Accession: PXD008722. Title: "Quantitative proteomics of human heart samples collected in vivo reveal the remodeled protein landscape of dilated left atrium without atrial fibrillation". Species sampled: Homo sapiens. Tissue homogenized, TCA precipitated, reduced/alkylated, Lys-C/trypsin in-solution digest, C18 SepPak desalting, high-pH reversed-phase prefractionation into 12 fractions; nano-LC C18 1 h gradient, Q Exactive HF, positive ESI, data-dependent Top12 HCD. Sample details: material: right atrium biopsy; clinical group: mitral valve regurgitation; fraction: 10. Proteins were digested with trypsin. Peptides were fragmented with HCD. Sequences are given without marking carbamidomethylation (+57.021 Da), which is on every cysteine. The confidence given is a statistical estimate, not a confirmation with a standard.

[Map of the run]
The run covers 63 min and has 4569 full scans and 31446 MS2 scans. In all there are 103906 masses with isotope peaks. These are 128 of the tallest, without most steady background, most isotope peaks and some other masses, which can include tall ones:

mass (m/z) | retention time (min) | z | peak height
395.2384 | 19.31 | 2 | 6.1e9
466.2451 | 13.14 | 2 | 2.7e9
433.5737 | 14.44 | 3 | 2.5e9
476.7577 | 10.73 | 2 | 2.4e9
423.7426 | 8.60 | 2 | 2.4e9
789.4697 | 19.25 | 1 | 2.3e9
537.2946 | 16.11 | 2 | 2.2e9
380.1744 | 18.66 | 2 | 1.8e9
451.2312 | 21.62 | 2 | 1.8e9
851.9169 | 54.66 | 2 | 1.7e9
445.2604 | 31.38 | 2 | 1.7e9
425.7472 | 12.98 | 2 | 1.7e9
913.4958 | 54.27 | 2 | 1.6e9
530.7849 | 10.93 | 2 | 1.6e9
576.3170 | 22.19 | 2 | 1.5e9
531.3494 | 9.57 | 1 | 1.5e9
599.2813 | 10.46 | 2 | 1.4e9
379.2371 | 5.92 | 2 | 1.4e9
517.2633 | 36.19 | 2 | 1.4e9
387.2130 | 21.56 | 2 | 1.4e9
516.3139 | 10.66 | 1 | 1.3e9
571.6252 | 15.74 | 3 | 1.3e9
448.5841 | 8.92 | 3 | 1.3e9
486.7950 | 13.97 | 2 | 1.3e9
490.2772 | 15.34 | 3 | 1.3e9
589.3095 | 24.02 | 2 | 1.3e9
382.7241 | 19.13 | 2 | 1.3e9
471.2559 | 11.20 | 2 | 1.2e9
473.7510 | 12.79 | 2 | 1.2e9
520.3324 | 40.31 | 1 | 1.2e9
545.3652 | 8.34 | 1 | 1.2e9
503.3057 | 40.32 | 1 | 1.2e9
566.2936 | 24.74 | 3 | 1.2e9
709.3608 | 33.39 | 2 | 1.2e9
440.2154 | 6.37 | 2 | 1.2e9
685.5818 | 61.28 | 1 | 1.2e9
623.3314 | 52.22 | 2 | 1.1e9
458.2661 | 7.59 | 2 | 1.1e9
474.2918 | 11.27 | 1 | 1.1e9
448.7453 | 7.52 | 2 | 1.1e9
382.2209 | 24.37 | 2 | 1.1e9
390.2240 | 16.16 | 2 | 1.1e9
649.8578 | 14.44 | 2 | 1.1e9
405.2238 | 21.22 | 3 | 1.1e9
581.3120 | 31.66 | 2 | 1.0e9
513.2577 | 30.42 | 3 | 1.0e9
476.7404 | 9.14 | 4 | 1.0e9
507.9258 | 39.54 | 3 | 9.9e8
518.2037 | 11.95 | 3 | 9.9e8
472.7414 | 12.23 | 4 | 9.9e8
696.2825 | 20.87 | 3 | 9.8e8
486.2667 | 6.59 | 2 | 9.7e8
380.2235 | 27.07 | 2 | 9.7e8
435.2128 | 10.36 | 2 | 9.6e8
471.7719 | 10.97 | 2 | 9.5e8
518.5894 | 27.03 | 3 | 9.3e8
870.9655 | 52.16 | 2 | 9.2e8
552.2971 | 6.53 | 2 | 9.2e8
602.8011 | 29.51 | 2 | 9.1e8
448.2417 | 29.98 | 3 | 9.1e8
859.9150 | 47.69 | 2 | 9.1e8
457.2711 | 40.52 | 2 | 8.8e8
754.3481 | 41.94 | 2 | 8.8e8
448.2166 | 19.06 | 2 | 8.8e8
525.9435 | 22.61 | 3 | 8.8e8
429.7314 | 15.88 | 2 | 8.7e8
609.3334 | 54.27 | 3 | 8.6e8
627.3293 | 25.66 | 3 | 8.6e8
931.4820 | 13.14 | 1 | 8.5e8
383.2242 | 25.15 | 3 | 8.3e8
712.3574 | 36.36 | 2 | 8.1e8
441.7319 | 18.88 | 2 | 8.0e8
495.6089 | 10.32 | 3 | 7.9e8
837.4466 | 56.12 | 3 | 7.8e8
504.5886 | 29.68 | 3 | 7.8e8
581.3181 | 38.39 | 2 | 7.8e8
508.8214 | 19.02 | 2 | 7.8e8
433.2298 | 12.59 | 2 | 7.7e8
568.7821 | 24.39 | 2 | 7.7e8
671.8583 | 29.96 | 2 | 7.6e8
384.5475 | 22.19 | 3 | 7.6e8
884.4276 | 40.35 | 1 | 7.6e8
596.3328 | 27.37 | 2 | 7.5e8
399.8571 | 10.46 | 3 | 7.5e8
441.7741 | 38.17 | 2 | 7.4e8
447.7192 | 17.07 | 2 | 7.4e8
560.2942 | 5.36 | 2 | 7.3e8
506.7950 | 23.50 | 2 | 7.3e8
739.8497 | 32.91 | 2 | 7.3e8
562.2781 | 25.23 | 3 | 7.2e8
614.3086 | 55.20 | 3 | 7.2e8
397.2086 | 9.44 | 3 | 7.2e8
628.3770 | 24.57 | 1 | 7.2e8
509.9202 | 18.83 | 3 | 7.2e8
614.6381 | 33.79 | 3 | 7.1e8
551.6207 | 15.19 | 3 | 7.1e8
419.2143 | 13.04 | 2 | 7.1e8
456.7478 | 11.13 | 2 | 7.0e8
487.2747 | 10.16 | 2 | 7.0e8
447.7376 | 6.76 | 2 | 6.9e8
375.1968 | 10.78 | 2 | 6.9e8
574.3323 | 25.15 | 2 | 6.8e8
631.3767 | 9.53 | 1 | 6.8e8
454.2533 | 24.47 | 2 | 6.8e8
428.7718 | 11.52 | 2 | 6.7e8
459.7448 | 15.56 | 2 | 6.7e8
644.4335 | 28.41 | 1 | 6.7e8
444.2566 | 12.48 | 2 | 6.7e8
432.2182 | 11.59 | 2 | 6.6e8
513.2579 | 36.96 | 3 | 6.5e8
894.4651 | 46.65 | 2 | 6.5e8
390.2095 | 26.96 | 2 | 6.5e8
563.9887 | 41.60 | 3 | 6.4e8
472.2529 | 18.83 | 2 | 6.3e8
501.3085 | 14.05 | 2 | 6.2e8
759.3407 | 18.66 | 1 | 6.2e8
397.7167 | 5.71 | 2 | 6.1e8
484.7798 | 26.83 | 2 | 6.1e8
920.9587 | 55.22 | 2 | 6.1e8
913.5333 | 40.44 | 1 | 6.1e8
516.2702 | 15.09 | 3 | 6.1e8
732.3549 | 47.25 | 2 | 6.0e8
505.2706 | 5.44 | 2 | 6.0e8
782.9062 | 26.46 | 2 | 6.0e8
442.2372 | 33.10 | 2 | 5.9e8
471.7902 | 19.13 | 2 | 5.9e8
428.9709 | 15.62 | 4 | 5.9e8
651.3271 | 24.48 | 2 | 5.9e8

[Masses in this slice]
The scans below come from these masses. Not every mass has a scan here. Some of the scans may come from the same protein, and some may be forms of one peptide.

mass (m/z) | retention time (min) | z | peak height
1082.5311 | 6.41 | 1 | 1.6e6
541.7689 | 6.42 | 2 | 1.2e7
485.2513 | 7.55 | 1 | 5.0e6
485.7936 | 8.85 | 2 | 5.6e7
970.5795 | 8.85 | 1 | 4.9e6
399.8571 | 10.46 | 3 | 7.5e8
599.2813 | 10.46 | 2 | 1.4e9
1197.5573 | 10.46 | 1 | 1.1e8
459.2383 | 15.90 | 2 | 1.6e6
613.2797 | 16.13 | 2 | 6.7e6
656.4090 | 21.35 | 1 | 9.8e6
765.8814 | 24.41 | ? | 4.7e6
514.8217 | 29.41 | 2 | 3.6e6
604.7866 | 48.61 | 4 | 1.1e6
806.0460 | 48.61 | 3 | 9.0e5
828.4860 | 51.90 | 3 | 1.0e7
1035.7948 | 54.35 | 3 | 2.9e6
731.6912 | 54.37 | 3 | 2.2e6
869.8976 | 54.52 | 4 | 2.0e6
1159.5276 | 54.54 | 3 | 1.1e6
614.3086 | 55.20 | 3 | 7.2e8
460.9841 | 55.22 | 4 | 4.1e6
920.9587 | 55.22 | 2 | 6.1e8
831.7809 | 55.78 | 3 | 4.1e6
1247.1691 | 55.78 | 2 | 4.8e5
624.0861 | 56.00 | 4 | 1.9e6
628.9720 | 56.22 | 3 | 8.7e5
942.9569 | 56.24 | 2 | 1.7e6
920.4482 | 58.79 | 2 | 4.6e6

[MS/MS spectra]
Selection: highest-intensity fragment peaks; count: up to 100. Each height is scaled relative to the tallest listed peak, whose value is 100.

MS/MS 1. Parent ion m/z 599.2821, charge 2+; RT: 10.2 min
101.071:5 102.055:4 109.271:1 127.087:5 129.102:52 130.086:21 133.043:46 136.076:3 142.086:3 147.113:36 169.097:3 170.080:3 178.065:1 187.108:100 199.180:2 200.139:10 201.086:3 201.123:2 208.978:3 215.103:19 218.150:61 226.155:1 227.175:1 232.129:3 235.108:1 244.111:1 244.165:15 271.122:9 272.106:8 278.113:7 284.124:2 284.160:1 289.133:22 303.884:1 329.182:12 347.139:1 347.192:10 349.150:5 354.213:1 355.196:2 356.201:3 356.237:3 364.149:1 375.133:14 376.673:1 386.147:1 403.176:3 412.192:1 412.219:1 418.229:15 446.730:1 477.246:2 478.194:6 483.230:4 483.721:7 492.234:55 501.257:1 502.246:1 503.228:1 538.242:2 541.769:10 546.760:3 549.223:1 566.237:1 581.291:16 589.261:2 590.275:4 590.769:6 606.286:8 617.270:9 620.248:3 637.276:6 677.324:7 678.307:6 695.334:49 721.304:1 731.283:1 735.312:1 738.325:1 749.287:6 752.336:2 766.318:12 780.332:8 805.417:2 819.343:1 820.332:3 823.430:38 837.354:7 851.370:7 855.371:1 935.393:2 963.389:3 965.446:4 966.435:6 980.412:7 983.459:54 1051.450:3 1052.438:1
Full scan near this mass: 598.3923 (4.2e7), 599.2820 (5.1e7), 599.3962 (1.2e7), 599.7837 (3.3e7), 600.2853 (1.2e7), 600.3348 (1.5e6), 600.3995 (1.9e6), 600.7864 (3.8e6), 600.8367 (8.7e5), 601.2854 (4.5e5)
Fragment assignments: y1 +K 147.113, y2 +A 218.150, y3 +E 347.192, y4 +A 418.229, y5 +Y 581.291, y6 +N 695.334, y7 +K 823.430, y7++ 412.219, y8 +C 983.459, y8++ 492.234, y9++ +V 541.769, b2 +DV 215.103, b3 +C 375.133, b4 +K 503.228, b5 +N 617.270, b6 +Y 780.332, b7 +A 851.370, b8 +E 980.412, b9 +A 1051.450, y1-H2O 129.102, y1-NH3 130.086, y2-H2O 200.139, y2-NH3 201.123, y3-H2O 329.182, y6-H2O 677.324, y6-NH3 678.307, y7-H2O 805.417, y8-H2O 965.446, y8-NH3 966.435, y8-H2O++ 483.230, y8-NH3++ 483.721, b8-NH3 963.389, a2 187.108, a3 347.139, a6 752.336, p-H2O++ 590.275, p-NH3++ 590.769, AE internal 201.086, YA internal 235.108, NY internal 278.113, CK internal 289.133, NYA internal 349.150, YAE internal 364.149, CKN internal 403.176, KNYA internal 477.246, NYAE internal 478.194, VCKN internal 502.246, CKNY internal 566.237, immonium E 102.055, immonium C(cam) 133.043, immonium Y 136.076
Peptide: DVCKNYAEAK
Assignment confidence: very strong, 99%
Protein: Albumin (ALB, P02768)

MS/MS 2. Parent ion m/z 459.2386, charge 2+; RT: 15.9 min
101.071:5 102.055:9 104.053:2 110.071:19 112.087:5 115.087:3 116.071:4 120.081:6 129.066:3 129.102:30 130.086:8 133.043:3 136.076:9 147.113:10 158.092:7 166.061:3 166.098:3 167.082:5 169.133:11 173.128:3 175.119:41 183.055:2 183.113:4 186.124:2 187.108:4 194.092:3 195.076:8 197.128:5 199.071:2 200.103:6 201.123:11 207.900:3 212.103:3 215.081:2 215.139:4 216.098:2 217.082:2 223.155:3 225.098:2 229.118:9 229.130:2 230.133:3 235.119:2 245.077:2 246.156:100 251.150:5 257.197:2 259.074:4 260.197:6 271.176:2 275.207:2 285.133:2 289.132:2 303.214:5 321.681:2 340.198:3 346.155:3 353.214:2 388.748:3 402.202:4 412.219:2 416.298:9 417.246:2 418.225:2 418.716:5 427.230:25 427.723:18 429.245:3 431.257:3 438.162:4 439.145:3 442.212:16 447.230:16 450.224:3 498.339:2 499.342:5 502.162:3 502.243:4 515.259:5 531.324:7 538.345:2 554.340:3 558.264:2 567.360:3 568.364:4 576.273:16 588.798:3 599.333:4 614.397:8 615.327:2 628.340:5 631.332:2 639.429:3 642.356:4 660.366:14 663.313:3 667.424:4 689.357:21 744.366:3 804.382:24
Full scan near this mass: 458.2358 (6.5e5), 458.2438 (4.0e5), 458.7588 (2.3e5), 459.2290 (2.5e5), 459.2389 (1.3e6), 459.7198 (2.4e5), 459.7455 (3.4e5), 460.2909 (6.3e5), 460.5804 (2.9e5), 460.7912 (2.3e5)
Fragment assignments: y1 +R 175.119, y4 +SGQ 447.230, y5 +E 576.273, y6 +I 689.357, y7 +D 804.382, b2 +ID 229.118, y1-NH3 158.092, y5-H2O 558.264, a2 201.123, immonium Q 101.071, immonium E 102.055, immonium R-NH3 112.087
Peptide: IDIESGQR
Assignment confidence: very strong, 98%
Protein: Microtubule-actin cross-linking factor 1, isoforms 1/2/3/4/5 (MACF1, Q9UPN3)

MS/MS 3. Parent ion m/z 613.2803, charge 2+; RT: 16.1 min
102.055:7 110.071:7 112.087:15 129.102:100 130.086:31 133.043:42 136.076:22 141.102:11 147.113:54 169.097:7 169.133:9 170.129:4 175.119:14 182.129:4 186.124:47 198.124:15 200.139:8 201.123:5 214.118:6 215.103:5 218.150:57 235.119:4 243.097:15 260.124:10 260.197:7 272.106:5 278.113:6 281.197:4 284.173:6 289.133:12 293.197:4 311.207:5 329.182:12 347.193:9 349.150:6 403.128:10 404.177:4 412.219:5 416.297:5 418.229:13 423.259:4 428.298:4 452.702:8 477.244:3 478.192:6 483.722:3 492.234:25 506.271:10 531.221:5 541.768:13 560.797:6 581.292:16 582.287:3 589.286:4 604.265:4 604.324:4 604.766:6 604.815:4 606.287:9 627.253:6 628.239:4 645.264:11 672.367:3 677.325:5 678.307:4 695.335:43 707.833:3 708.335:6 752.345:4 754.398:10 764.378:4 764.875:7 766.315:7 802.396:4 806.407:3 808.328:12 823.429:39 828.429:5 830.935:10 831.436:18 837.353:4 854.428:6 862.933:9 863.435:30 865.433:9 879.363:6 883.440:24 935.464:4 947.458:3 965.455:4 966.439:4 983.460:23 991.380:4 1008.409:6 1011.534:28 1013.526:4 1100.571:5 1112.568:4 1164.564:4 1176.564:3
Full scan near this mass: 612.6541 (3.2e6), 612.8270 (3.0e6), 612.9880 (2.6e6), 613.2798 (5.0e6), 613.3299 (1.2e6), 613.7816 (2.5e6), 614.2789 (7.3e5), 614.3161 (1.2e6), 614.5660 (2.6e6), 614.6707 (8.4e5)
Compared with scan 1, the neutral mass is about 28.00 Da heavier. Recurring here: scan 1's y4, y5, y6, y7, y7++, y8, y8++ and y9++. Moved by the same mass: scan 1's b2 to 243.097, b3 to 403.128, b4 to 531.221, b5 to 645.264, b6 to 808.328.
Fragment assignments: y1 +K 147.113, y2 +A 218.150, y3 +E 347.193, y4 +A 418.229, y5 +Y 581.292, y6 +N 695.335, y7 +K 823.429, y7++ 412.219, y8 +C 983.460, y8++ 492.234, y9++ +V 541.768, b2 +(+27.99)-DV 243.097, b3 +C 403.128, b4 +K 531.221, b5 +N 645.264, b6 +Y 808.328, b7 +A 879.363, b8 +E 1008.409, y1-H2O 129.102, y1-NH3 130.086, y2-H2O 200.139, y2-NH3 201.123, y3-H2O 329.182, y6-H2O 677.325, y6-NH3 678.307, y7-NH3 806.407, y8-H2O 965.455, y8-NH3 966.439, y8-NH3++ 483.722, b5-H2O 627.253, b5-NH3 628.239, b8-NH3 991.380, a2 215.103, p-NH3++ 604.766, NY internal 278.113, CK internal 289.133, NYA internal 349.150, KNYA internal 477.244, NYAE internal 478.192, immonium E 102.055, immonium C(cam) 133.043, immonium Y 136.076
Peptide: (+27.99)-DVCKNYAEAK
Assignment confidence: strong, 90%
Protein: Albumin (ALB, P02768)

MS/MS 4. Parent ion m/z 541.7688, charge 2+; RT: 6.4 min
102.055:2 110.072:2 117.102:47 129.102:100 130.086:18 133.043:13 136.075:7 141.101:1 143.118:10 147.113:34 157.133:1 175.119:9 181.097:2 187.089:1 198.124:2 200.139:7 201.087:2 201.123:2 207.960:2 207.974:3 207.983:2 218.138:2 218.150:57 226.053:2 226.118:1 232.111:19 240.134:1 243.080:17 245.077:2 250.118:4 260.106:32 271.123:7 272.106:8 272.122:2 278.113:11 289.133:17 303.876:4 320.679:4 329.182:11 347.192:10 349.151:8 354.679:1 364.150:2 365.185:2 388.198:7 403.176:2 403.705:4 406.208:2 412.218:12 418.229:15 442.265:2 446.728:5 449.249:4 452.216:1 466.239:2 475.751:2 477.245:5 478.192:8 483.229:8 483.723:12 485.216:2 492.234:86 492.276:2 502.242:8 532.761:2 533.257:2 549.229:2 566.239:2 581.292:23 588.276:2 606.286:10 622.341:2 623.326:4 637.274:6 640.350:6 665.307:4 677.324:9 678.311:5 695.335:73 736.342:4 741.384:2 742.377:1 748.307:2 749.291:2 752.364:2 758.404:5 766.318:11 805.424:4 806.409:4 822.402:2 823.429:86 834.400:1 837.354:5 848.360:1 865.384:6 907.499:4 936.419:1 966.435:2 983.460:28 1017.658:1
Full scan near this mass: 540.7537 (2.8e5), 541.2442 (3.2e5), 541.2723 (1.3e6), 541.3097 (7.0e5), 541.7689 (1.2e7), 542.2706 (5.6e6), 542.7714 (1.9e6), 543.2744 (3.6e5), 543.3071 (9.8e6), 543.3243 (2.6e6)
Compared with scan 1, this peptide measures about 115.03 Da lighter. Recurring here: scan 1's y3, y4, y5, y6, y7, y7++, y8 and y8++. Moved by the same mass: that scan's b3 to 260.106 (b2 here), b4 to 388.198 (b3 here), b5 to 502.242 (b4 here), b6 to 665.307 (b5 here), b7 to 736.342 (b6 here).
Fragment assignments: y1 +K 147.113, y2 +A 218.150, y3 +E 347.192, y4 +A 418.229, y5 +Y 581.292, y6 +N 695.335, y7 +K 823.429, y7++ 412.218, y8 +C 983.460, y8++ 492.234, b2 +VC 260.106, b3 +K 388.198, b4 +N 502.242, b5 +Y 665.307, b6 +A 736.342, b7 +E 865.384, b8 +A 936.419, y1-H2O 129.102, y1-NH3 130.086, y2-H2O 200.139, y2-NH3 201.123, y3-H2O 329.182, y6-H2O 677.324, y6-NH3 678.311, y7-H2O 805.424, y7-NH3 806.409, y7-NH3++ 403.705, y8-NH3 966.435, y8-H2O++ 483.229, y8-NH3++ 483.723, b4-NH3 485.216, b7-NH3 848.360, a2 232.111, p-H2O++ 532.761, p-NH3++ 533.257, AE internal 201.087, NY-CO internal 250.118, AEA internal 272.122, NY internal 278.113, CK internal 289.133, NYA internal 349.151, YAE internal 364.150, CKN internal 403.176, KNY internal 406.208, KNYA internal 477.245, NYAE internal 478.192, CKNY internal 566.239, immonium E 102.055, immonium C(cam) 133.043, immonium Y 136.075
Peptide: VCKNYAEAK
Assignment confidence: very strong, 99%
Protein: Albumin (ALB, P02768)

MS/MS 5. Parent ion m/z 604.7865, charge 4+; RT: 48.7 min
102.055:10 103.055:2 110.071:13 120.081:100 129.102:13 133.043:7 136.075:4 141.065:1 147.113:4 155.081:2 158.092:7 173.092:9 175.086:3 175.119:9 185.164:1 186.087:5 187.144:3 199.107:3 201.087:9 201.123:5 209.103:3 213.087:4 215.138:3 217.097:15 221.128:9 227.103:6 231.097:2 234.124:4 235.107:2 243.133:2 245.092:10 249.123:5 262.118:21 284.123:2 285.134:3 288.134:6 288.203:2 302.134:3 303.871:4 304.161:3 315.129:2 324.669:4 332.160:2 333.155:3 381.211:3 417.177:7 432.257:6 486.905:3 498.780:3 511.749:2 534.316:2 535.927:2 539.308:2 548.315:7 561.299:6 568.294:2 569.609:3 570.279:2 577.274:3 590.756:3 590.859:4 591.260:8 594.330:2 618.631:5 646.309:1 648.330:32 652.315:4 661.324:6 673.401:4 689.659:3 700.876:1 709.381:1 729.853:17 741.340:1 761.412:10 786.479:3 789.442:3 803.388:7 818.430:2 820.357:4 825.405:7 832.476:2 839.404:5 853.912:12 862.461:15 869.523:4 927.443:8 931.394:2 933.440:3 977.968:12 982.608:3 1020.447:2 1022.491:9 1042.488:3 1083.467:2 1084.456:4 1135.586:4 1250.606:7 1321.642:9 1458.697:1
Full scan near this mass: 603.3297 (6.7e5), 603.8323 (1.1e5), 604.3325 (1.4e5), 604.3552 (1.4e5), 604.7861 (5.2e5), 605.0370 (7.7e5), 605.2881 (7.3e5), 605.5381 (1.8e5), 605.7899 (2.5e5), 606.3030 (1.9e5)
Fragment assignments: y1 +R 175.119, y2 +E 304.161, y3 +K 432.257, y4 +E 561.299, y5 +S 648.330, y5++ 324.669, y6 +L 761.412, y6++ 381.211, y7 +T 862.461, y8 +C 1022.491, y8++ 511.749, y9 +I 1135.586, y9++ 568.294, y10 +D 1250.606, y11 +A 1321.642, y11++ 661.324, y12 +H 1458.697, y12++ 729.853, y12+++ 486.905, y13++ +F 803.388, y13+++ 535.927, y14++ +T 853.912, y14+++ 569.609, y15++ +F 927.443, y15+++ 618.631, y16++ +T 977.968, y16+++ 652.315, y17++ +E 1042.488, b2 +FN 262.118, b3 +A 333.155, y1-NH3 158.092, b2-NH3 245.092, a2 234.124, AE-CO internal 173.092, NA internal 186.087, TL-CO internal 187.144, AE internal 201.087, LS internal 201.123, HA internal 209.103, ET-H2O internal 213.087, TL internal 215.138, TF-CO internal 221.128, ET internal 231.097, TF internal 249.123, AET-H2O internal 284.123, FH internal 285.134, AET internal 302.134, NAE internal 315.129, immonium E 102.055, immonium H 110.071, immonium F 120.081, immonium C(cam) 133.043
Peptide: FNAETFTFHADICTLSEKER
Assignment confidence: very strong, 99%
Protein: Albumin (ALB, P02768)

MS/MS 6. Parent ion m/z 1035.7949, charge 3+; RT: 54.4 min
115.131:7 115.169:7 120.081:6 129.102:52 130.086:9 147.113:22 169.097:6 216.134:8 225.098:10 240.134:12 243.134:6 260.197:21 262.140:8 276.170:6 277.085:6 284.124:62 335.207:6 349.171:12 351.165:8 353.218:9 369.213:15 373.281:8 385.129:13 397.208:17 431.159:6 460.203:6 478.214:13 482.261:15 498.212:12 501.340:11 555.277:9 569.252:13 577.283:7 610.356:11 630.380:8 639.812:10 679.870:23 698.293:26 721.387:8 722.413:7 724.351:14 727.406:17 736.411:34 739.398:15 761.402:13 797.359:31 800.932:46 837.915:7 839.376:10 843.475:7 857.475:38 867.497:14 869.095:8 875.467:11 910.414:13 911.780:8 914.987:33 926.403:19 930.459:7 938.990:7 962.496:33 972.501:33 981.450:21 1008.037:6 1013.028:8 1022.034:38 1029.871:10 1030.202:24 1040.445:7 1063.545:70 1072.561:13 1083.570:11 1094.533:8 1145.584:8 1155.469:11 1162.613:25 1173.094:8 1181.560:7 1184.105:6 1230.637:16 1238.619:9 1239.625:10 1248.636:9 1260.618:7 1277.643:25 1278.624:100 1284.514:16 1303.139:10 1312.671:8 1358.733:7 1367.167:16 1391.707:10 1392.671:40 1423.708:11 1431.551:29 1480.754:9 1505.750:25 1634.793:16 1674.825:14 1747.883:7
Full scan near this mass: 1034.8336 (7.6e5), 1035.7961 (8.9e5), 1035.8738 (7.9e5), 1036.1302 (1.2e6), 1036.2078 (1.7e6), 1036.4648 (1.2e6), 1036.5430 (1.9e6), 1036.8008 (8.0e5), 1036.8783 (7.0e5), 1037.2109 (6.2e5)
Fragment assignments: y2 +KD 262.140, y3 +S 349.171, y4 +E 478.214, y5 +V 577.283, y6 +F 724.351, y7 +D 839.376, y8 +A 910.414, y9 +A 981.450, y10 +L 1094.533, y11 +S 1181.560, y12 +P 1278.624, y12++ 639.812, y13 +L 1391.707, y16 +PAD 1674.825, y16++ 837.915, b2 +SH 225.098, b3 +C 385.129, b4 +I 498.212, b5 +A 569.252, b6 +E 698.293, b7 +V 797.359, b8 +E 926.403, b9 +N 1040.445, b10 +D 1155.469, b11 +E 1284.514, b12 +M(+15.99) 1431.551, y4-H2O 460.203, y12-H2O 1260.618, PAD internal 284.124, PSLA internal 369.213, PADL internal 397.208, M(+15.99)PAD internal 431.159, PSLAAD internal 555.277, immonium F 120.081
Peptide: SHCIAEVENDEM(+15.99)PADLPSLAADFVESKD
Assignment confidence: very strong, 99%
Protein: Albumin (ALB, P02768)

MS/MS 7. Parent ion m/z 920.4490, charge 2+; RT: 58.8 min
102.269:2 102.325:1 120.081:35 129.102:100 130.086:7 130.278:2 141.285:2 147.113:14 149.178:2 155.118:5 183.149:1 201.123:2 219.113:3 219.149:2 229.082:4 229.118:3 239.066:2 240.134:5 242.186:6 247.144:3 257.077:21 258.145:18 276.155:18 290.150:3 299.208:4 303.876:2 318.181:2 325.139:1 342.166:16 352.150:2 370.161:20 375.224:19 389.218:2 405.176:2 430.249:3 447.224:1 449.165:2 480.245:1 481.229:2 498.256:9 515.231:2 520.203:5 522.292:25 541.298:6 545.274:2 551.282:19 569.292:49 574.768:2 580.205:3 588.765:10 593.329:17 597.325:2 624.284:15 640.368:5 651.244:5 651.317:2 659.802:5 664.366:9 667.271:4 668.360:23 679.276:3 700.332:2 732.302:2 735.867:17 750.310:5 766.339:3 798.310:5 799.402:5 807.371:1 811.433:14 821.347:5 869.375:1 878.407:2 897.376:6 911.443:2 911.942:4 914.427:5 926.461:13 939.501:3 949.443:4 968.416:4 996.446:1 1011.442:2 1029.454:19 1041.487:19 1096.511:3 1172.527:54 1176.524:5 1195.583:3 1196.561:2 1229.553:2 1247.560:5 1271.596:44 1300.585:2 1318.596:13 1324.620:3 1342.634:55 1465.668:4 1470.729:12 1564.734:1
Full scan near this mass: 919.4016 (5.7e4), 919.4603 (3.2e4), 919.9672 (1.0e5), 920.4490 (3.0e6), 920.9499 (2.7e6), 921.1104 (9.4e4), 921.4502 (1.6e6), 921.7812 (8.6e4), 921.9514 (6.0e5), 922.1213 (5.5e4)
Fragment assignments: y1 +K 147.113, y2 +E 276.155, y3 +V 375.224, y4 +F 522.292, y5 +A 593.329, y6 +A 664.366, y7 +F 811.433, y8 +D 926.461, y9 +D 1041.487, b7 799.402, b8 +D 914.427, b9 +D 1029.454, b9++ 515.231, b10 +F 1176.524, b10++ 588.765, b11 +A 1247.560, b11++ 624.284, b12 +A 1318.596, b12++ 659.802, b13 +F 1465.668, b14 +V 1564.734, y1-H2O 129.102, y1-NH3 130.086, y2-H2O 258.145, b9-H2O 1011.442, b11-H2O 1229.553, b12-H2O 1300.585, p-H2O++ 911.443, FAA internal 290.150, KAV internal 299.208, AFV internal 318.181, AAFV internal 389.218, DFAA internal 405.176, AFVE internal 447.224, DDFA internal 449.165, immonium F 120.081, p-H2O++ isotope 911.942
Peptide: EQ(-17.03)LKAVM(+15.99)DDFAAFVEK
Assignment confidence: moderate, 65%
Protein: Albumin (ALB, P02768), if the peptide is right

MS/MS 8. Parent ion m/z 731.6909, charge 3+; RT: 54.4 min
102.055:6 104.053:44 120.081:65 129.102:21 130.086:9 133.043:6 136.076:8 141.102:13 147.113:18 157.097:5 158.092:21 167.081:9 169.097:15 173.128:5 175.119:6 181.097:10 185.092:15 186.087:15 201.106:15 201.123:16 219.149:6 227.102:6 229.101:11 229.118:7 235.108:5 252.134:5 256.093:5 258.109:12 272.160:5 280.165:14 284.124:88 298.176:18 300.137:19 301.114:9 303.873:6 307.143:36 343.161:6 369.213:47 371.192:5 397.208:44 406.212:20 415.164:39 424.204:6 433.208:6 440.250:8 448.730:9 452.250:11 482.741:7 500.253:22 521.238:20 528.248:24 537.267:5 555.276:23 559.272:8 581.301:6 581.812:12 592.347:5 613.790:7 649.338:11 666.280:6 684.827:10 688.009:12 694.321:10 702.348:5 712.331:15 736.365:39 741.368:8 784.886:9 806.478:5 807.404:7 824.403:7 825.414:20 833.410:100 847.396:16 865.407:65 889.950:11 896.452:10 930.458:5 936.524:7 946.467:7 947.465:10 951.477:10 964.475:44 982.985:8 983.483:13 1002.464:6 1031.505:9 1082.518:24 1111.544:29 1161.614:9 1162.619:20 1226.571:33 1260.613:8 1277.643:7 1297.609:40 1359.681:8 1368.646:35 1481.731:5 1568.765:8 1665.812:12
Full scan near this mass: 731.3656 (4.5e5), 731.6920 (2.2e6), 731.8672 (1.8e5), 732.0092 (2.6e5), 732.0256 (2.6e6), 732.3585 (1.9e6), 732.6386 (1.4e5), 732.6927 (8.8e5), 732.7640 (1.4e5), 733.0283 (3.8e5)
Fragment assignments: y1 +K 147.113, y2 +C 307.143, y3 +V 406.212, y4 +D 521.238, y5 +K 649.338, y6 +S 736.365, y7 +E 865.407, y7++ 433.208, y8 +V 964.475, y8++ 482.741, y9 +F 1111.544, y10 +D 1226.571, y10++ 613.790, y11 +A 1297.609, y12 +A 1368.646, y12++ 684.827, y13 +L 1481.731, y13++ 741.368, y14 +S 1568.765, y14++ 784.886, y15 +P 1665.812, y15++ 833.410, y16++ +L 889.950, y17++ +D 947.465, y18++ +A 982.985, y19++ +P 1031.505, y19+++ 688.009, b2 +MP 229.101, b3 +A 300.137, b4 +D 415.164, b5 +L 528.248, b7 +PS 712.331, b8 +L 825.414, b9 +A 896.452, b11 +AD 1082.518, y1-H2O 129.102, y1-NH3 130.086, y7-H2O 847.396, y7-H2O++ 424.204, y8-H2O 946.467, y15-H2O++ 824.403, b7-H2O 694.321, b8-H2O 807.404, a2 201.106, a5 500.253, PA-CO internal 141.102, PS-CO internal 157.097, PS-H2O internal 167.081, PA internal 169.097, SL-CO internal 173.128, PS internal 185.092, SL internal 201.123, DL internal 229.118, AAD internal 258.109, SLA internal 272.160, LPS-H2O internal 280.165, PAD internal 284.124, LPS internal 298.176, PSLA internal 369.213, LAAD internal 371.192, PADL internal 397.208, PSLAA internal 440.250, PSLAAD internal 555.276, immonium E 102.055, immonium M 104.053, immonium F 120.081, immonium C(cam) 133.043, y18++ isotope 983.483
Peptide: MPADLPSLAADFVESKDVCK
Assignment confidence: very strong, 99%
Protein: Albumin (ALB, P02768)

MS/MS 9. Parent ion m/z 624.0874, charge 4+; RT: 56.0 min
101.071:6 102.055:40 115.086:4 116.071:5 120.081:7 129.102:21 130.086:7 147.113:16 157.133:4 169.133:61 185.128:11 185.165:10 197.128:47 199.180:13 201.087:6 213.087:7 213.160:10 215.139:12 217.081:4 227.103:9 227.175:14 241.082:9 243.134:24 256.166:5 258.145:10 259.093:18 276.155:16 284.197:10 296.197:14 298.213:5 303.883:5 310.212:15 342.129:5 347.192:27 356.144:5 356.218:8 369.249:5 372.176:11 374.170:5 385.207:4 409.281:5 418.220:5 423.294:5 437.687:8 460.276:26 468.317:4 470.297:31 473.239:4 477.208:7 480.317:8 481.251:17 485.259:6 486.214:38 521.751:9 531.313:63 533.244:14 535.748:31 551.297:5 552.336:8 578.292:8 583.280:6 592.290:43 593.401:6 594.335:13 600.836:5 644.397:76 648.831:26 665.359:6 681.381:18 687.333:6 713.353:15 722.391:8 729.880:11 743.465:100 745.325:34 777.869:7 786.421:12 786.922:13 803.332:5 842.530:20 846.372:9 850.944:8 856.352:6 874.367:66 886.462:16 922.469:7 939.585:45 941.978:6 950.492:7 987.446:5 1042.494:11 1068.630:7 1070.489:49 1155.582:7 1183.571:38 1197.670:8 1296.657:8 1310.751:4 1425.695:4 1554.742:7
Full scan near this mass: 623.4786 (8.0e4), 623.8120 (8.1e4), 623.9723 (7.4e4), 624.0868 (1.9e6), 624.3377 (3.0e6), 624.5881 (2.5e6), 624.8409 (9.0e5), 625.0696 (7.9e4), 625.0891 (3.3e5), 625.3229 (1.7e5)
Fragment assignments: y1 +K 147.113, y2 +E 276.155, y3 +A 347.192, y4 +L 460.276, y5 +A 531.313, y6 +L 644.397, y7 +V 743.465, y8 +V 842.530, y9 +P 939.585, y9++ 470.297, y10 +E 1068.630, y11 +E 1197.670, y12 +L 1310.751, b3 +AW(+3.99)R 418.220, b4 +D 533.244, b6 +PD 745.325, b7 +E 874.367, b7++ 437.687, b8++ +P 486.214, b9 +V 1070.489, b9++ 535.748, b10 +L 1183.571, b10++ 592.290, b11 +L 1296.657, b11++ 648.831, b12 +E 1425.695, b12++ 713.353, b13 +E 1554.742, b13++ 777.869, y1-H2O 129.102, y1-NH3 130.086, y2-H2O 258.145, b7-H2O 856.352, b8-H2O++ 477.208, b10-H2O++ 583.280, a7 846.372, a9 1042.494, a10 1155.582, LA-CO internal 157.133, PV-CO internal 169.133, LA internal 185.128, VL-CO internal 185.165, PV internal 197.128, LL-CO internal 199.180, AE internal 201.087, DP internal 213.087, VL internal 213.160, LE-CO internal 215.139, EP internal 227.103, LL internal 227.175, EE-H2O internal 241.082, LE internal 243.134, ALA internal 256.166, EE internal 259.093, VLA internal 284.197, PVV internal 296.197, LAL internal 298.213, PVL internal 310.212, PDE internal 342.129, EEP internal 356.144, LLE internal 356.218, LALA internal 369.249, LEE internal 372.176, ALAE internal 385.207, PVVL internal 409.281, PVLL internal 423.294, PVVLA internal 480.317, LLEE internal 485.259, PVLLE internal 552.336, PVVLAL internal 593.401, PVLLEE internal 681.381, immonium E 102.055
Peptide: AW(+3.99)RDPDEPVLLEEPVVLALAEK
Assignment confidence: strong, 85%
Protein: Aldo-keto reductase family 1 member A1 (AKR1A1, P14550)

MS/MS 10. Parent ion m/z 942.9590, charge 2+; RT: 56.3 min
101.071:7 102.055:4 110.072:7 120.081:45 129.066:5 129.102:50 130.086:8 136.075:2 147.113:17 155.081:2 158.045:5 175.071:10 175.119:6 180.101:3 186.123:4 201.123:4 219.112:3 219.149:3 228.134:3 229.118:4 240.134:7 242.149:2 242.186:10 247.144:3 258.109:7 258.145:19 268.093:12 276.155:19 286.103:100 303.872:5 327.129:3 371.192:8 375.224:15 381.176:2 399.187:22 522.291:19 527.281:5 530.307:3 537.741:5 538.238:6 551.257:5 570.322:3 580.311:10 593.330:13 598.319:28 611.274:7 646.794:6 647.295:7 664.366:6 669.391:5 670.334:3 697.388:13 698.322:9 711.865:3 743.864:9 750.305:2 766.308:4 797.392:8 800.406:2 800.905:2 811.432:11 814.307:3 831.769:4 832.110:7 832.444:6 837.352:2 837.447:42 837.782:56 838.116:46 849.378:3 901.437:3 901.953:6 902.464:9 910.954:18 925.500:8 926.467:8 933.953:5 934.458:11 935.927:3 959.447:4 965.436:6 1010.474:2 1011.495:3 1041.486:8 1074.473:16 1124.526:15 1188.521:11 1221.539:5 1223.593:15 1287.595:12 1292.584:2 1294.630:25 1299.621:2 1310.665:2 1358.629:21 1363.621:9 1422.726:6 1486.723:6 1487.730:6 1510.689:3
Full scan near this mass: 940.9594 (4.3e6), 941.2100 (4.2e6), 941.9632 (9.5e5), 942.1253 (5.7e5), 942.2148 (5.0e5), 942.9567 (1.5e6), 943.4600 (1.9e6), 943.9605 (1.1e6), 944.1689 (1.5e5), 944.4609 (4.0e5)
Fragment assignments: y1 +K 147.113, y2 +E 276.155, y3 +V 375.224, y4 +F 522.291, y5 +A 593.330, y6 +A 664.366, y7 +F 811.432, y8 +D 926.467, y9 +D 1041.486, y10 +M(+15.99) 1188.521, y11 +V 1287.595, y12 +A 1358.629, y13 +K 1486.723, y13++ 743.864, y14++ +L 800.406, b1 +(+27.99)-E 158.045, b2 +Q 286.103, b3 +L 399.187, b4 +K 527.281, b5 +A 598.319, b6 +V 697.388, b8 +M(+15.99)D 959.447, b9 +D 1074.473, b9++ 537.741, b10 +F 1221.539, b10++ 611.274, b11 +A 1292.584, b11++ 646.794, b12 +A 1363.621, b13 +F 1510.689, y1-H2O 129.102, y1-NH3 130.086, y2-H2O 258.145, y10-CH4SO 1124.526, y11-CH4SO 1223.593, y12-CH4SO 1294.630, y13-CH4SO 1422.726, y13-CH4SO++ 711.865, b2-H2O 268.093, b3-H2O 381.176, b5-H2O 580.311, b9-CH4SO 1010.474, b12-CH4SO 1299.621, a2 258.109, a3 371.192, a5 570.322, a6 669.391, p-CH4SO++ 910.954, p-H2O++ 933.953, VE-CO internal 201.123, FA internal 219.112, FV-CO internal 219.149, VE internal 229.118, QL internal 242.149, LK internal 242.186, FV internal 247.144, immonium Q 101.071, immonium E 102.055, immonium F 120.081, b9++ isotope 538.238, b11++ isotope 647.295, y14++ isotope 800.905, y13 isotope 1487.730
Peptide: (+27.99)-EQLKAVM(+15.99)DDFAAFVEK
Assignment confidence: strong, 85%
Protein: Albumin (ALB, P02768)

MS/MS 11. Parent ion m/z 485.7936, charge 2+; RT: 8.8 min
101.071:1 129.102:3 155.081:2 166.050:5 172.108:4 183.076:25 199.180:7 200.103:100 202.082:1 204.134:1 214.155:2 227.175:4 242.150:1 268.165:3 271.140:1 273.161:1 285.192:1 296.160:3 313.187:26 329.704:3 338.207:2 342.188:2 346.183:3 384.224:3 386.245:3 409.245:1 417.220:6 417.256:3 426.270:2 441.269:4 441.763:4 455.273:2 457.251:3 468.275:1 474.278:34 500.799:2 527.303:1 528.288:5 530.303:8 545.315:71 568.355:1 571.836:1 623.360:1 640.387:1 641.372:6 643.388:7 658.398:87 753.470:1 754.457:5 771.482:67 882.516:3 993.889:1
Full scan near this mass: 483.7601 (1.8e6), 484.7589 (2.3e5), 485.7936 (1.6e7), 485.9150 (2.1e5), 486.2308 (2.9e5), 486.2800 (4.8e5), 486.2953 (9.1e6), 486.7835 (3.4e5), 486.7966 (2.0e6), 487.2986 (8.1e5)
Fragment assignments: y2 +GK 204.134, y4 +GR 417.256, y5 +G 474.278, y6 +A 545.315, y6++ 273.161, y7 +L 658.398, y7++ 329.704, y8 +I 771.482, y8++ 386.245, b2 +AQ 200.103, b3 +I 313.187, b4 +L 426.270, y1-H2O 129.102, y5-NH3 457.251, y6-NH3 528.288, y7-NH3 641.372, y8-NH3 754.457, y9-NH3 882.516, y9-NH3++ 441.763, b2-NH3 183.076, b3-NH3 296.160, b4-NH3 409.245, a2 172.108, a3 285.192, IL-CO internal 199.180, QI-CO internal 214.155, IL internal 227.175, QI internal 242.150, AGGR internal 342.188, immonium Q 101.071
Peptide: AQILAGGRGK
Assignment confidence: very strong, 99%
Protein: Succinate--CoA ligase [GDP-forming] subunit beta, mitochondrial (SUCLG2, Q96I99)

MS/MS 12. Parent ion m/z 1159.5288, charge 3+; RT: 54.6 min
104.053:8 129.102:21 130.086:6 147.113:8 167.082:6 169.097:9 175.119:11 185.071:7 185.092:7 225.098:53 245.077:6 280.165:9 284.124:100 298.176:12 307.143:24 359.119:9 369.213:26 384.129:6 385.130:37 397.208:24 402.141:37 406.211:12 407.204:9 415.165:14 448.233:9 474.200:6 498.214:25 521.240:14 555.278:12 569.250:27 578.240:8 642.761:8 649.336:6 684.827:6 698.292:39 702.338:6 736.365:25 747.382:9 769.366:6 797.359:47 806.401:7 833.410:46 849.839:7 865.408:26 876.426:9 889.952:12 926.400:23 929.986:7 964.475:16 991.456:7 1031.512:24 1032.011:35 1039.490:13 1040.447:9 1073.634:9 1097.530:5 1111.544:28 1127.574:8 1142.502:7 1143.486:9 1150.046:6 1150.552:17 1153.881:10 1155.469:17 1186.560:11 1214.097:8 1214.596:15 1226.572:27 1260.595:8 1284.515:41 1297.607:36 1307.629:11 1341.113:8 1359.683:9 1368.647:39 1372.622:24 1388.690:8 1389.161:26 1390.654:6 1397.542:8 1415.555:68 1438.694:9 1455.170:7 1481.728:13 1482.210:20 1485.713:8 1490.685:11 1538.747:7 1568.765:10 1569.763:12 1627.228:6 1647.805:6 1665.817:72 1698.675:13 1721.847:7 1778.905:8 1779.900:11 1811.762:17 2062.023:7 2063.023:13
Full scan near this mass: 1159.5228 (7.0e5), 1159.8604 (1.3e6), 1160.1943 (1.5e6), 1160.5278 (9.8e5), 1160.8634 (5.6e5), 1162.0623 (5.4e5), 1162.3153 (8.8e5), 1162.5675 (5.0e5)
Against scan 8, this peptide measures about 1283.51 Da heavier. Recurring here: scan 8's y12, y12++, y13, y14, y15, y15++, y16++ and y19++. Moved by the same mass: that scan's b4 to 1698.675 (b15 here), b5 to 1811.762 (b16 here).
Fragment assignments: y1 +K 147.113, y2 +C 307.143, y3 +V 406.211, y4 +D 521.240, y5 +K 649.336, y6 +S 736.365, y7 +E 865.408, y8 +V 964.475, y9 +F 1111.544, y10 +D 1226.572, y11 +A 1297.607, y12 +A 1368.647, y12++ 684.827, y13 +L 1481.728, y14 +S 1568.765, y15 +P 1665.817, y15++ 833.410, y16 +L 1778.905, y16++ 889.952, y19 +PAD 2062.023, y19++ 1031.512, b2 +SH 225.098, b3 +C 385.130, b4 +I 498.214, b5 +A 569.250, b6 +E 698.292, b7 +V 797.359, b8 +E 926.400, b9 +N 1040.447, b10 +D 1155.469, b10++ 578.240, b11 +E 1284.515, b11++ 642.761, b12 +M 1415.555, b15 +PAD 1698.675, b15++ 849.839, b16 +L 1811.762, y1-H2O 129.102, y1-NH3 130.086, y15-H2O 1647.805, b12-H2O 1397.542, a7 769.366, PS-H2O internal 167.082, PA internal 169.097, PS internal 185.092, DE internal 245.077, LPS-H2O internal 280.165, PAD internal 284.124, LPS internal 298.176, END internal 359.119, PSLA internal 369.213, PADL internal 397.208, MPAD internal 415.165, CIAE internal 474.200, PSLAAD internal 555.278, immonium M 104.053, y19++ isotope 1032.011, y14 isotope 1569.763, y16 isotope 1779.900, y19 isotope 2063.023
Peptide: SHCIAEVENDEMPADLPSLAADFVESKDVCK
Assignment confidence: very strong, 99%
Protein: Albumin (ALB, P02768)

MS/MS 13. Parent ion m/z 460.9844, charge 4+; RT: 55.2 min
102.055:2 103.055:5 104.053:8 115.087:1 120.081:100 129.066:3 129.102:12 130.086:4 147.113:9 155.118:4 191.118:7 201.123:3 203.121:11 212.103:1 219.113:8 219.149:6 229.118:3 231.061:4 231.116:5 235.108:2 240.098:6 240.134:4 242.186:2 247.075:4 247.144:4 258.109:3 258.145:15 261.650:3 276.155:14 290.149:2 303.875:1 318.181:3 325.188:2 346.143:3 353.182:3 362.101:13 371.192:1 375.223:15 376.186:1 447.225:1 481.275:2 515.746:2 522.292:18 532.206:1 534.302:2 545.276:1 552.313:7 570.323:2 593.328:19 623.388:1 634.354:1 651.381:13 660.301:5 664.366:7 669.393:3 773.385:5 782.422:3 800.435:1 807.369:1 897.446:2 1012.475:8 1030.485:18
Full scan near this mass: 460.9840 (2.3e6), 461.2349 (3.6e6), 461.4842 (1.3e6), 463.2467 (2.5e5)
Relative to scan 10, this peptide measures about 43.99 Da lighter. The peaks in common include that scan's y1, y2, y3, y4, y5 and y6. Moved by the same mass, divided by the ion's charge: that scan's b9 to 1030.485, b9++ to 515.746.
Fragment assignments: y1 +K 147.113, y2 +E 276.155, y3 +V 375.223, y4 +F 522.292, y4++ 261.650, y5 +A 593.328, y6 +A 664.366, b2 +EQ 258.109, b3 +L 371.192, b5 +KA 570.323, b6 +V 669.393, b7 +M 800.435, b9 +DD 1030.485, b9++ 515.746, y1-H2O 129.102, y1-NH3 130.086, y2-H2O 258.145, b2-H2O 240.098, b3-H2O 353.182, b4-H2O 481.275, b5-H2O 552.313, b6-H2O 651.381, b7-H2O 782.422, b8-H2O 897.446, b9-H2O 1012.475, a1 102.055, FA-CO internal 191.118, VE-CO internal 201.123, VM-CO internal 203.121, FA internal 219.113, FV-CO internal 219.149, VE internal 229.118, DD internal 231.061, VM internal 231.116, LK internal 242.186, MD internal 247.075, FV internal 247.144, FAA internal 290.149, AFV internal 318.181, VMD internal 346.143, MDD internal 362.101, FVE internal 376.186, AFVE internal 447.225, immonium M 104.053, immonium F 120.081
Peptide: EQLKAVMDDFAAFVEK
Assignment confidence: very strong, 99%
Protein: Albumin (ALB, P02768)

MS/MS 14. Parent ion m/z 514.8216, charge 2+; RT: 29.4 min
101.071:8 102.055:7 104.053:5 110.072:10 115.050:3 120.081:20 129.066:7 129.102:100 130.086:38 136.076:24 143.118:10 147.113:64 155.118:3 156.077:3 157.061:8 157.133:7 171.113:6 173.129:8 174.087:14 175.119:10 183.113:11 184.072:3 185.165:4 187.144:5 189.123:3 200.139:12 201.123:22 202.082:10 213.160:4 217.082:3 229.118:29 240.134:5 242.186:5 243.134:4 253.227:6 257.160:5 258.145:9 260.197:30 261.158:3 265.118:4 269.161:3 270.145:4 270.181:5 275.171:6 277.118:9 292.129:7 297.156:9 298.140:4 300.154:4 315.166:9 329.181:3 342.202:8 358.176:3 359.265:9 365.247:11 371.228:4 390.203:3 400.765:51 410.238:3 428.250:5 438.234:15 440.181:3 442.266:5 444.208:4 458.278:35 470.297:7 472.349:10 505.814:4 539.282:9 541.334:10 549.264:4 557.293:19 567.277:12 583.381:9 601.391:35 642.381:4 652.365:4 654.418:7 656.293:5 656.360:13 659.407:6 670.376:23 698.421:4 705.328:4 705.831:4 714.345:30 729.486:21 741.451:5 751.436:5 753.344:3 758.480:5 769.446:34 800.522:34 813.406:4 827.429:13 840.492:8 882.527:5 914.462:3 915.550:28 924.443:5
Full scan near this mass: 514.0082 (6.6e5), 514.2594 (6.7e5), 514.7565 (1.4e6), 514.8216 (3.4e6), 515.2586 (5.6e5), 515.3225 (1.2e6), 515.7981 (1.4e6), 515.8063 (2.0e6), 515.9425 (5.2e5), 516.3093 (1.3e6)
Fragment assignments: y1 +K 147.113, y2 +L 260.197, y3 +V 359.265, y4 +I 472.349, y5 +E 601.391, y6 +K 729.486, y6++ 365.247, y7 +A 800.522, y7++ 400.765, y8 +N(+0.98) 915.550, y8++ 458.278, b2 +LN(+0.98) 229.118, b3 +A 300.154, b4 +K 428.250, b5 +E 557.293, b6 +I 670.376, b7 +V 769.446, b8 +L 882.527, y1-H2O 129.102, y1-NH3 130.086, y2-H2O 242.186, y5-H2O 583.381, b4-H2O 410.238, b5-H2O 539.282, b5-H2O++ 270.145, b6-H2O 652.365, b7-H2O 751.436, a2 201.123, a6 642.381, a7 741.451, p-H2O++ 505.814, IV-CO internal 185.165, AK internal 200.139, IV internal 213.160, KE-H2O internal 240.134, EI internal 243.134, KE internal 258.145, N(+0.98)AK internal 315.166, AKE internal 329.181, EIV internal 342.202, KEI internal 371.228, AKEI internal 442.266, N(+0.98)AKE internal 444.208, KEIV internal 470.297, immonium E 102.055
Peptide: LN(+0.98)AKEIVLK
Assignment confidence: very strong, 99%
Protein: Succinate--CoA ligase [GDP-forming] subunit beta, mitochondrial (SUCLG2, Q96I99)

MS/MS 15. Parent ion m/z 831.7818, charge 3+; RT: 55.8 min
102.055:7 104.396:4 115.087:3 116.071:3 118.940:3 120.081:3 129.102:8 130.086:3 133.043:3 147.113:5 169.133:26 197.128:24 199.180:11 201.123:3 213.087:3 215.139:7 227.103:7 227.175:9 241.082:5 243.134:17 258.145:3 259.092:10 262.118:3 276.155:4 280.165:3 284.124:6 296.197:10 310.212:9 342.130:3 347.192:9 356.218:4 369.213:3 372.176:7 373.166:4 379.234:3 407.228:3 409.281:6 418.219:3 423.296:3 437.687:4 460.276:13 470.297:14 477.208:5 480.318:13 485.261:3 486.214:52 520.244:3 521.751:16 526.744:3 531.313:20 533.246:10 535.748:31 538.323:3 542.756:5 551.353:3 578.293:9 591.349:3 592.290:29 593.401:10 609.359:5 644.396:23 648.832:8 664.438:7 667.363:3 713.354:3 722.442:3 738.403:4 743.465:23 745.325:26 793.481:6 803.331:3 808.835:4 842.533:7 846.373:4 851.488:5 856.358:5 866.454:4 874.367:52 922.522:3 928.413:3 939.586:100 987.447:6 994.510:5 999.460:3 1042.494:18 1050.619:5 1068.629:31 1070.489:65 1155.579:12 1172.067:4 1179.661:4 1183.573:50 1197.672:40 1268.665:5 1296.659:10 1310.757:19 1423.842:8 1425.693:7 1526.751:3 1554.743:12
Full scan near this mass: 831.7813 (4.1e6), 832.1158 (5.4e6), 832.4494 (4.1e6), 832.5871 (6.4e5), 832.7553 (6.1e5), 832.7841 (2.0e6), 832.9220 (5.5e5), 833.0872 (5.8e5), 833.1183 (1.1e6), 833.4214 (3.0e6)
Same neutral mass as scan 9, at another charge and at about the same time. Shared peaks include that scan's y6, y7, y8, y9, y9++, y10, y11 and y12.
Fragment assignments: y1 +K 147.113, y2 +E 276.155, y3 +A 347.192, y4 +L 460.276, y5 +A 531.313, y6 +L 644.396, y7 +V 743.465, y8 +V 842.533, y9 +P 939.586, y9++ 470.297, y10 +E 1068.629, y11 +E 1197.672, y12 +L 1310.757, y13 +L 1423.842, b2 +AW(+3.99) 262.118, b3 +R 418.219, b4 +D 533.246, b6 +PD 745.325, b6++ 373.166, b7 +E 874.367, b7++ 437.687, b8++ +P 486.214, b9 +V 1070.489, b9++ 535.748, b10 +L 1183.573, b10++ 592.290, b11 +L 1296.659, b11++ 648.832, b12 +E 1425.693, b12++ 713.354, b13 +E 1554.743, y1-H2O 129.102, y1-NH3 130.086, y2-H2O 258.145, y10-H2O 1050.619, y11-H2O 1179.661, b7-H2O 856.358, b8-H2O++ 477.208, b9-H2O++ 526.744, a7 846.373, a9 1042.494, a10 1155.579, a11 1268.665, a13 1526.751, PV-CO internal 169.133, PV internal 197.128, LL-CO internal 199.180, DP internal 213.087, LE-CO internal 215.139, EP internal 227.103, LL internal 227.175, EE-H2O internal 241.082, LE internal 243.134, EE internal 259.092, PVV internal 296.197, PVL internal 310.212, PDE internal 342.130, LLE internal 356.218, LEE internal 372.176, PVVL internal 409.281, PVLL internal 423.296, PVVLA internal 480.318, LLEE internal 485.261, PVVLAL internal 593.401, immonium E 102.055
Peptide: AW(+3.99)RDPDEPVLLEEPVVLALAEK
Assignment confidence: strong, 85%
Protein: Aldo-keto reductase family 1 member A1 (AKR1A1, P14550)

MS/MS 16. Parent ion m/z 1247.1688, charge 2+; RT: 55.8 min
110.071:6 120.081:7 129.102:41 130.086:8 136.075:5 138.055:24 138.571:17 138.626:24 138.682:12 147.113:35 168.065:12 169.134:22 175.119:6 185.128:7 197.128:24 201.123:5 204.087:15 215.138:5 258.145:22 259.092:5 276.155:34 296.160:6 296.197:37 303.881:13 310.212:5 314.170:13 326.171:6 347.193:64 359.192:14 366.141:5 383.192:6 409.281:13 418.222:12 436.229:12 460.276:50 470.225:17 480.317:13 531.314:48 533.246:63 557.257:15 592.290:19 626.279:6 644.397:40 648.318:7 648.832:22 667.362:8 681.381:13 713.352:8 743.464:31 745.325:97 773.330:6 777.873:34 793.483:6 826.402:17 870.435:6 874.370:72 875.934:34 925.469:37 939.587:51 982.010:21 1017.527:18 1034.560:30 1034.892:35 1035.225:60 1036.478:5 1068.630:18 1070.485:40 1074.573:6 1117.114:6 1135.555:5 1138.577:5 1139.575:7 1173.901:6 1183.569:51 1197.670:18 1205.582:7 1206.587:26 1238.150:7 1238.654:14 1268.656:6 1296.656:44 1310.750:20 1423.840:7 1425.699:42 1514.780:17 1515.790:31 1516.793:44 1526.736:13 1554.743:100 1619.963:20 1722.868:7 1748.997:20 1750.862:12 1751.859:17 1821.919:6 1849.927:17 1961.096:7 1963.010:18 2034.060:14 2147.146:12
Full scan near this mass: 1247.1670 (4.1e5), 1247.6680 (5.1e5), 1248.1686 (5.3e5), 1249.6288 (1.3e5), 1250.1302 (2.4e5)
Same neutral mass as scan 15, at another charge and at about the same time. The peaks in common include scan 15's y5, y6, y7, y9, y10, y11, y12 and y13.
Fragment assignments: y1 +K 147.113, y2 +E 276.155, y3 +A 347.193, y4 +L 460.276, y5 +A 531.314, y6 +L 644.397, y7 +V 743.464, y9 +PV 939.587, y10 +E 1068.630, y11 +E 1197.670, y12 +L 1310.750, y13 +L 1423.840, y15 +PV 1619.963, y16 +E 1748.997, y18 +PD 1961.096, b3 +AW(+3.99)R 418.222, b4 +D 533.246, b6 +PD 745.325, b7 +E 874.370, b9 +PV 1070.485, b10 +L 1183.569, b11 +L 1296.656, b11++ 648.832, b12 +E 1425.699, b12++ 713.352, b13 +E 1554.743, b13++ 777.873, b14++ +P 826.402, b15 +V 1750.862, b15++ 875.934, b16 +V 1849.927, b16++ 925.469, b17 +L 1963.010, b17++ 982.010, b18 +A 2034.060, b18++ 1017.527, b19 +L 2147.146, y1-H2O 129.102, y1-NH3 130.086, y2-H2O 258.145, a11 1268.656, a15 1722.868, p-H2O++ 1238.150, p-NH3++ 1238.654, PV-CO internal 169.134, LA internal 185.128, PV internal 197.128, EE internal 259.092, LAE-H2O internal 296.160, PVV internal 296.197, PVL internal 310.212, LAE internal 314.170, EPV internal 326.171, PVVL internal 409.281, PVVLA internal 480.317, PVLLEE internal 681.381, b15 isotope 1751.859
Peptide: AW(+3.99)RDPDEPVLLEEPVVLALAEK
Assignment confidence: strong, 85%
Protein: Aldo-keto reductase family 1 member A1 (AKR1A1, P14550)

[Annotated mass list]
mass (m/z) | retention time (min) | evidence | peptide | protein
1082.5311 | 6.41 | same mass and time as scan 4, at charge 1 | VCKNYAEAK | ALB
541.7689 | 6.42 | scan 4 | VCKNYAEAK | ALB
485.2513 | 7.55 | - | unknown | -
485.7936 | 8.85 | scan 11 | AQILAGGRGK | SUCLG2
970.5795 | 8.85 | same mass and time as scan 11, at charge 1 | AQILAGGRGK | SUCLG2
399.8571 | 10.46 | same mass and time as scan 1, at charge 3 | DVCKNYAEAK | ALB
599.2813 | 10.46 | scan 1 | DVCKNYAEAK | ALB
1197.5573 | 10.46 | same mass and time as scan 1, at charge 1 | DVCKNYAEAK | ALB
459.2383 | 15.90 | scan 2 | IDIESGQR | MACF1
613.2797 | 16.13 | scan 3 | (+27.99)-DVCKNYAEAK | ALB
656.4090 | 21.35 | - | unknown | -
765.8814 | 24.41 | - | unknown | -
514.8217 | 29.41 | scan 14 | LN(+0.98)AKEIVLK | SUCLG2
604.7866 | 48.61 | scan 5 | FNAETFTFHADICTLSEKER | ALB
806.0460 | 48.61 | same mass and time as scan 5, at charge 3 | FNAETFTFHADICTLSEKER | ALB
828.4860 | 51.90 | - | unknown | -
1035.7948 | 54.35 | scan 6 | SHCIAEVENDEM(+15.99)PADLPSLAADFVESKD | ALB
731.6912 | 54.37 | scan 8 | MPADLPSLAADFVESKDVCK | ALB
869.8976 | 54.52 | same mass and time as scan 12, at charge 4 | SHCIAEVENDEMPADLPSLAADFVESKDVCK | ALB
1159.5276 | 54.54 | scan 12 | SHCIAEVENDEMPADLPSLAADFVESKDVCK | ALB
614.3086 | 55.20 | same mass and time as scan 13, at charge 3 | EQLKAVMDDFAAFVEK | ALB
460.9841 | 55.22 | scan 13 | EQLKAVMDDFAAFVEK | ALB
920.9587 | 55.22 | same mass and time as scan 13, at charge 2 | EQLKAVMDDFAAFVEK | ALB
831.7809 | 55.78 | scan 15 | AW(+3.99)RDPDEPVLLEEPVVLALAEK | AKR1A1
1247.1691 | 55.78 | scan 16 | AW(+3.99)RDPDEPVLLEEPVVLALAEK | AKR1A1
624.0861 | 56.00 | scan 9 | AW(+3.99)RDPDEPVLLEEPVVLALAEK | AKR1A1
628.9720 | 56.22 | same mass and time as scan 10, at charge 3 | (+27.99)-EQLKAVM(+15.99)DDFAAFVEK | ALB
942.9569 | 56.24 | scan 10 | (+27.99)-EQLKAVM(+15.99)DDFAAFVEK | ALB
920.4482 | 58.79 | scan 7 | EQ(-17.03)LKAVM(+15.99)DDFAAFVEK (uncertain) | ALB, if the peptide is right

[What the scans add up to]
- Scans 1, 3, 4, 5, 6, 8, 10, 12 and 13: 7 peptides of Albumin (ALB, P02768). These scans cover residues 311-347, 526-545 and 566-581 of its 609 residues. Scan 7 may belong here too.
- Scans 11 and 14: 2 peptides of Succinate--CoA ligase [GDP-forming] subunit beta, mitochondrial (SUCLG2, Q96I99). These scans cover residues 75-93 of its 432 residues.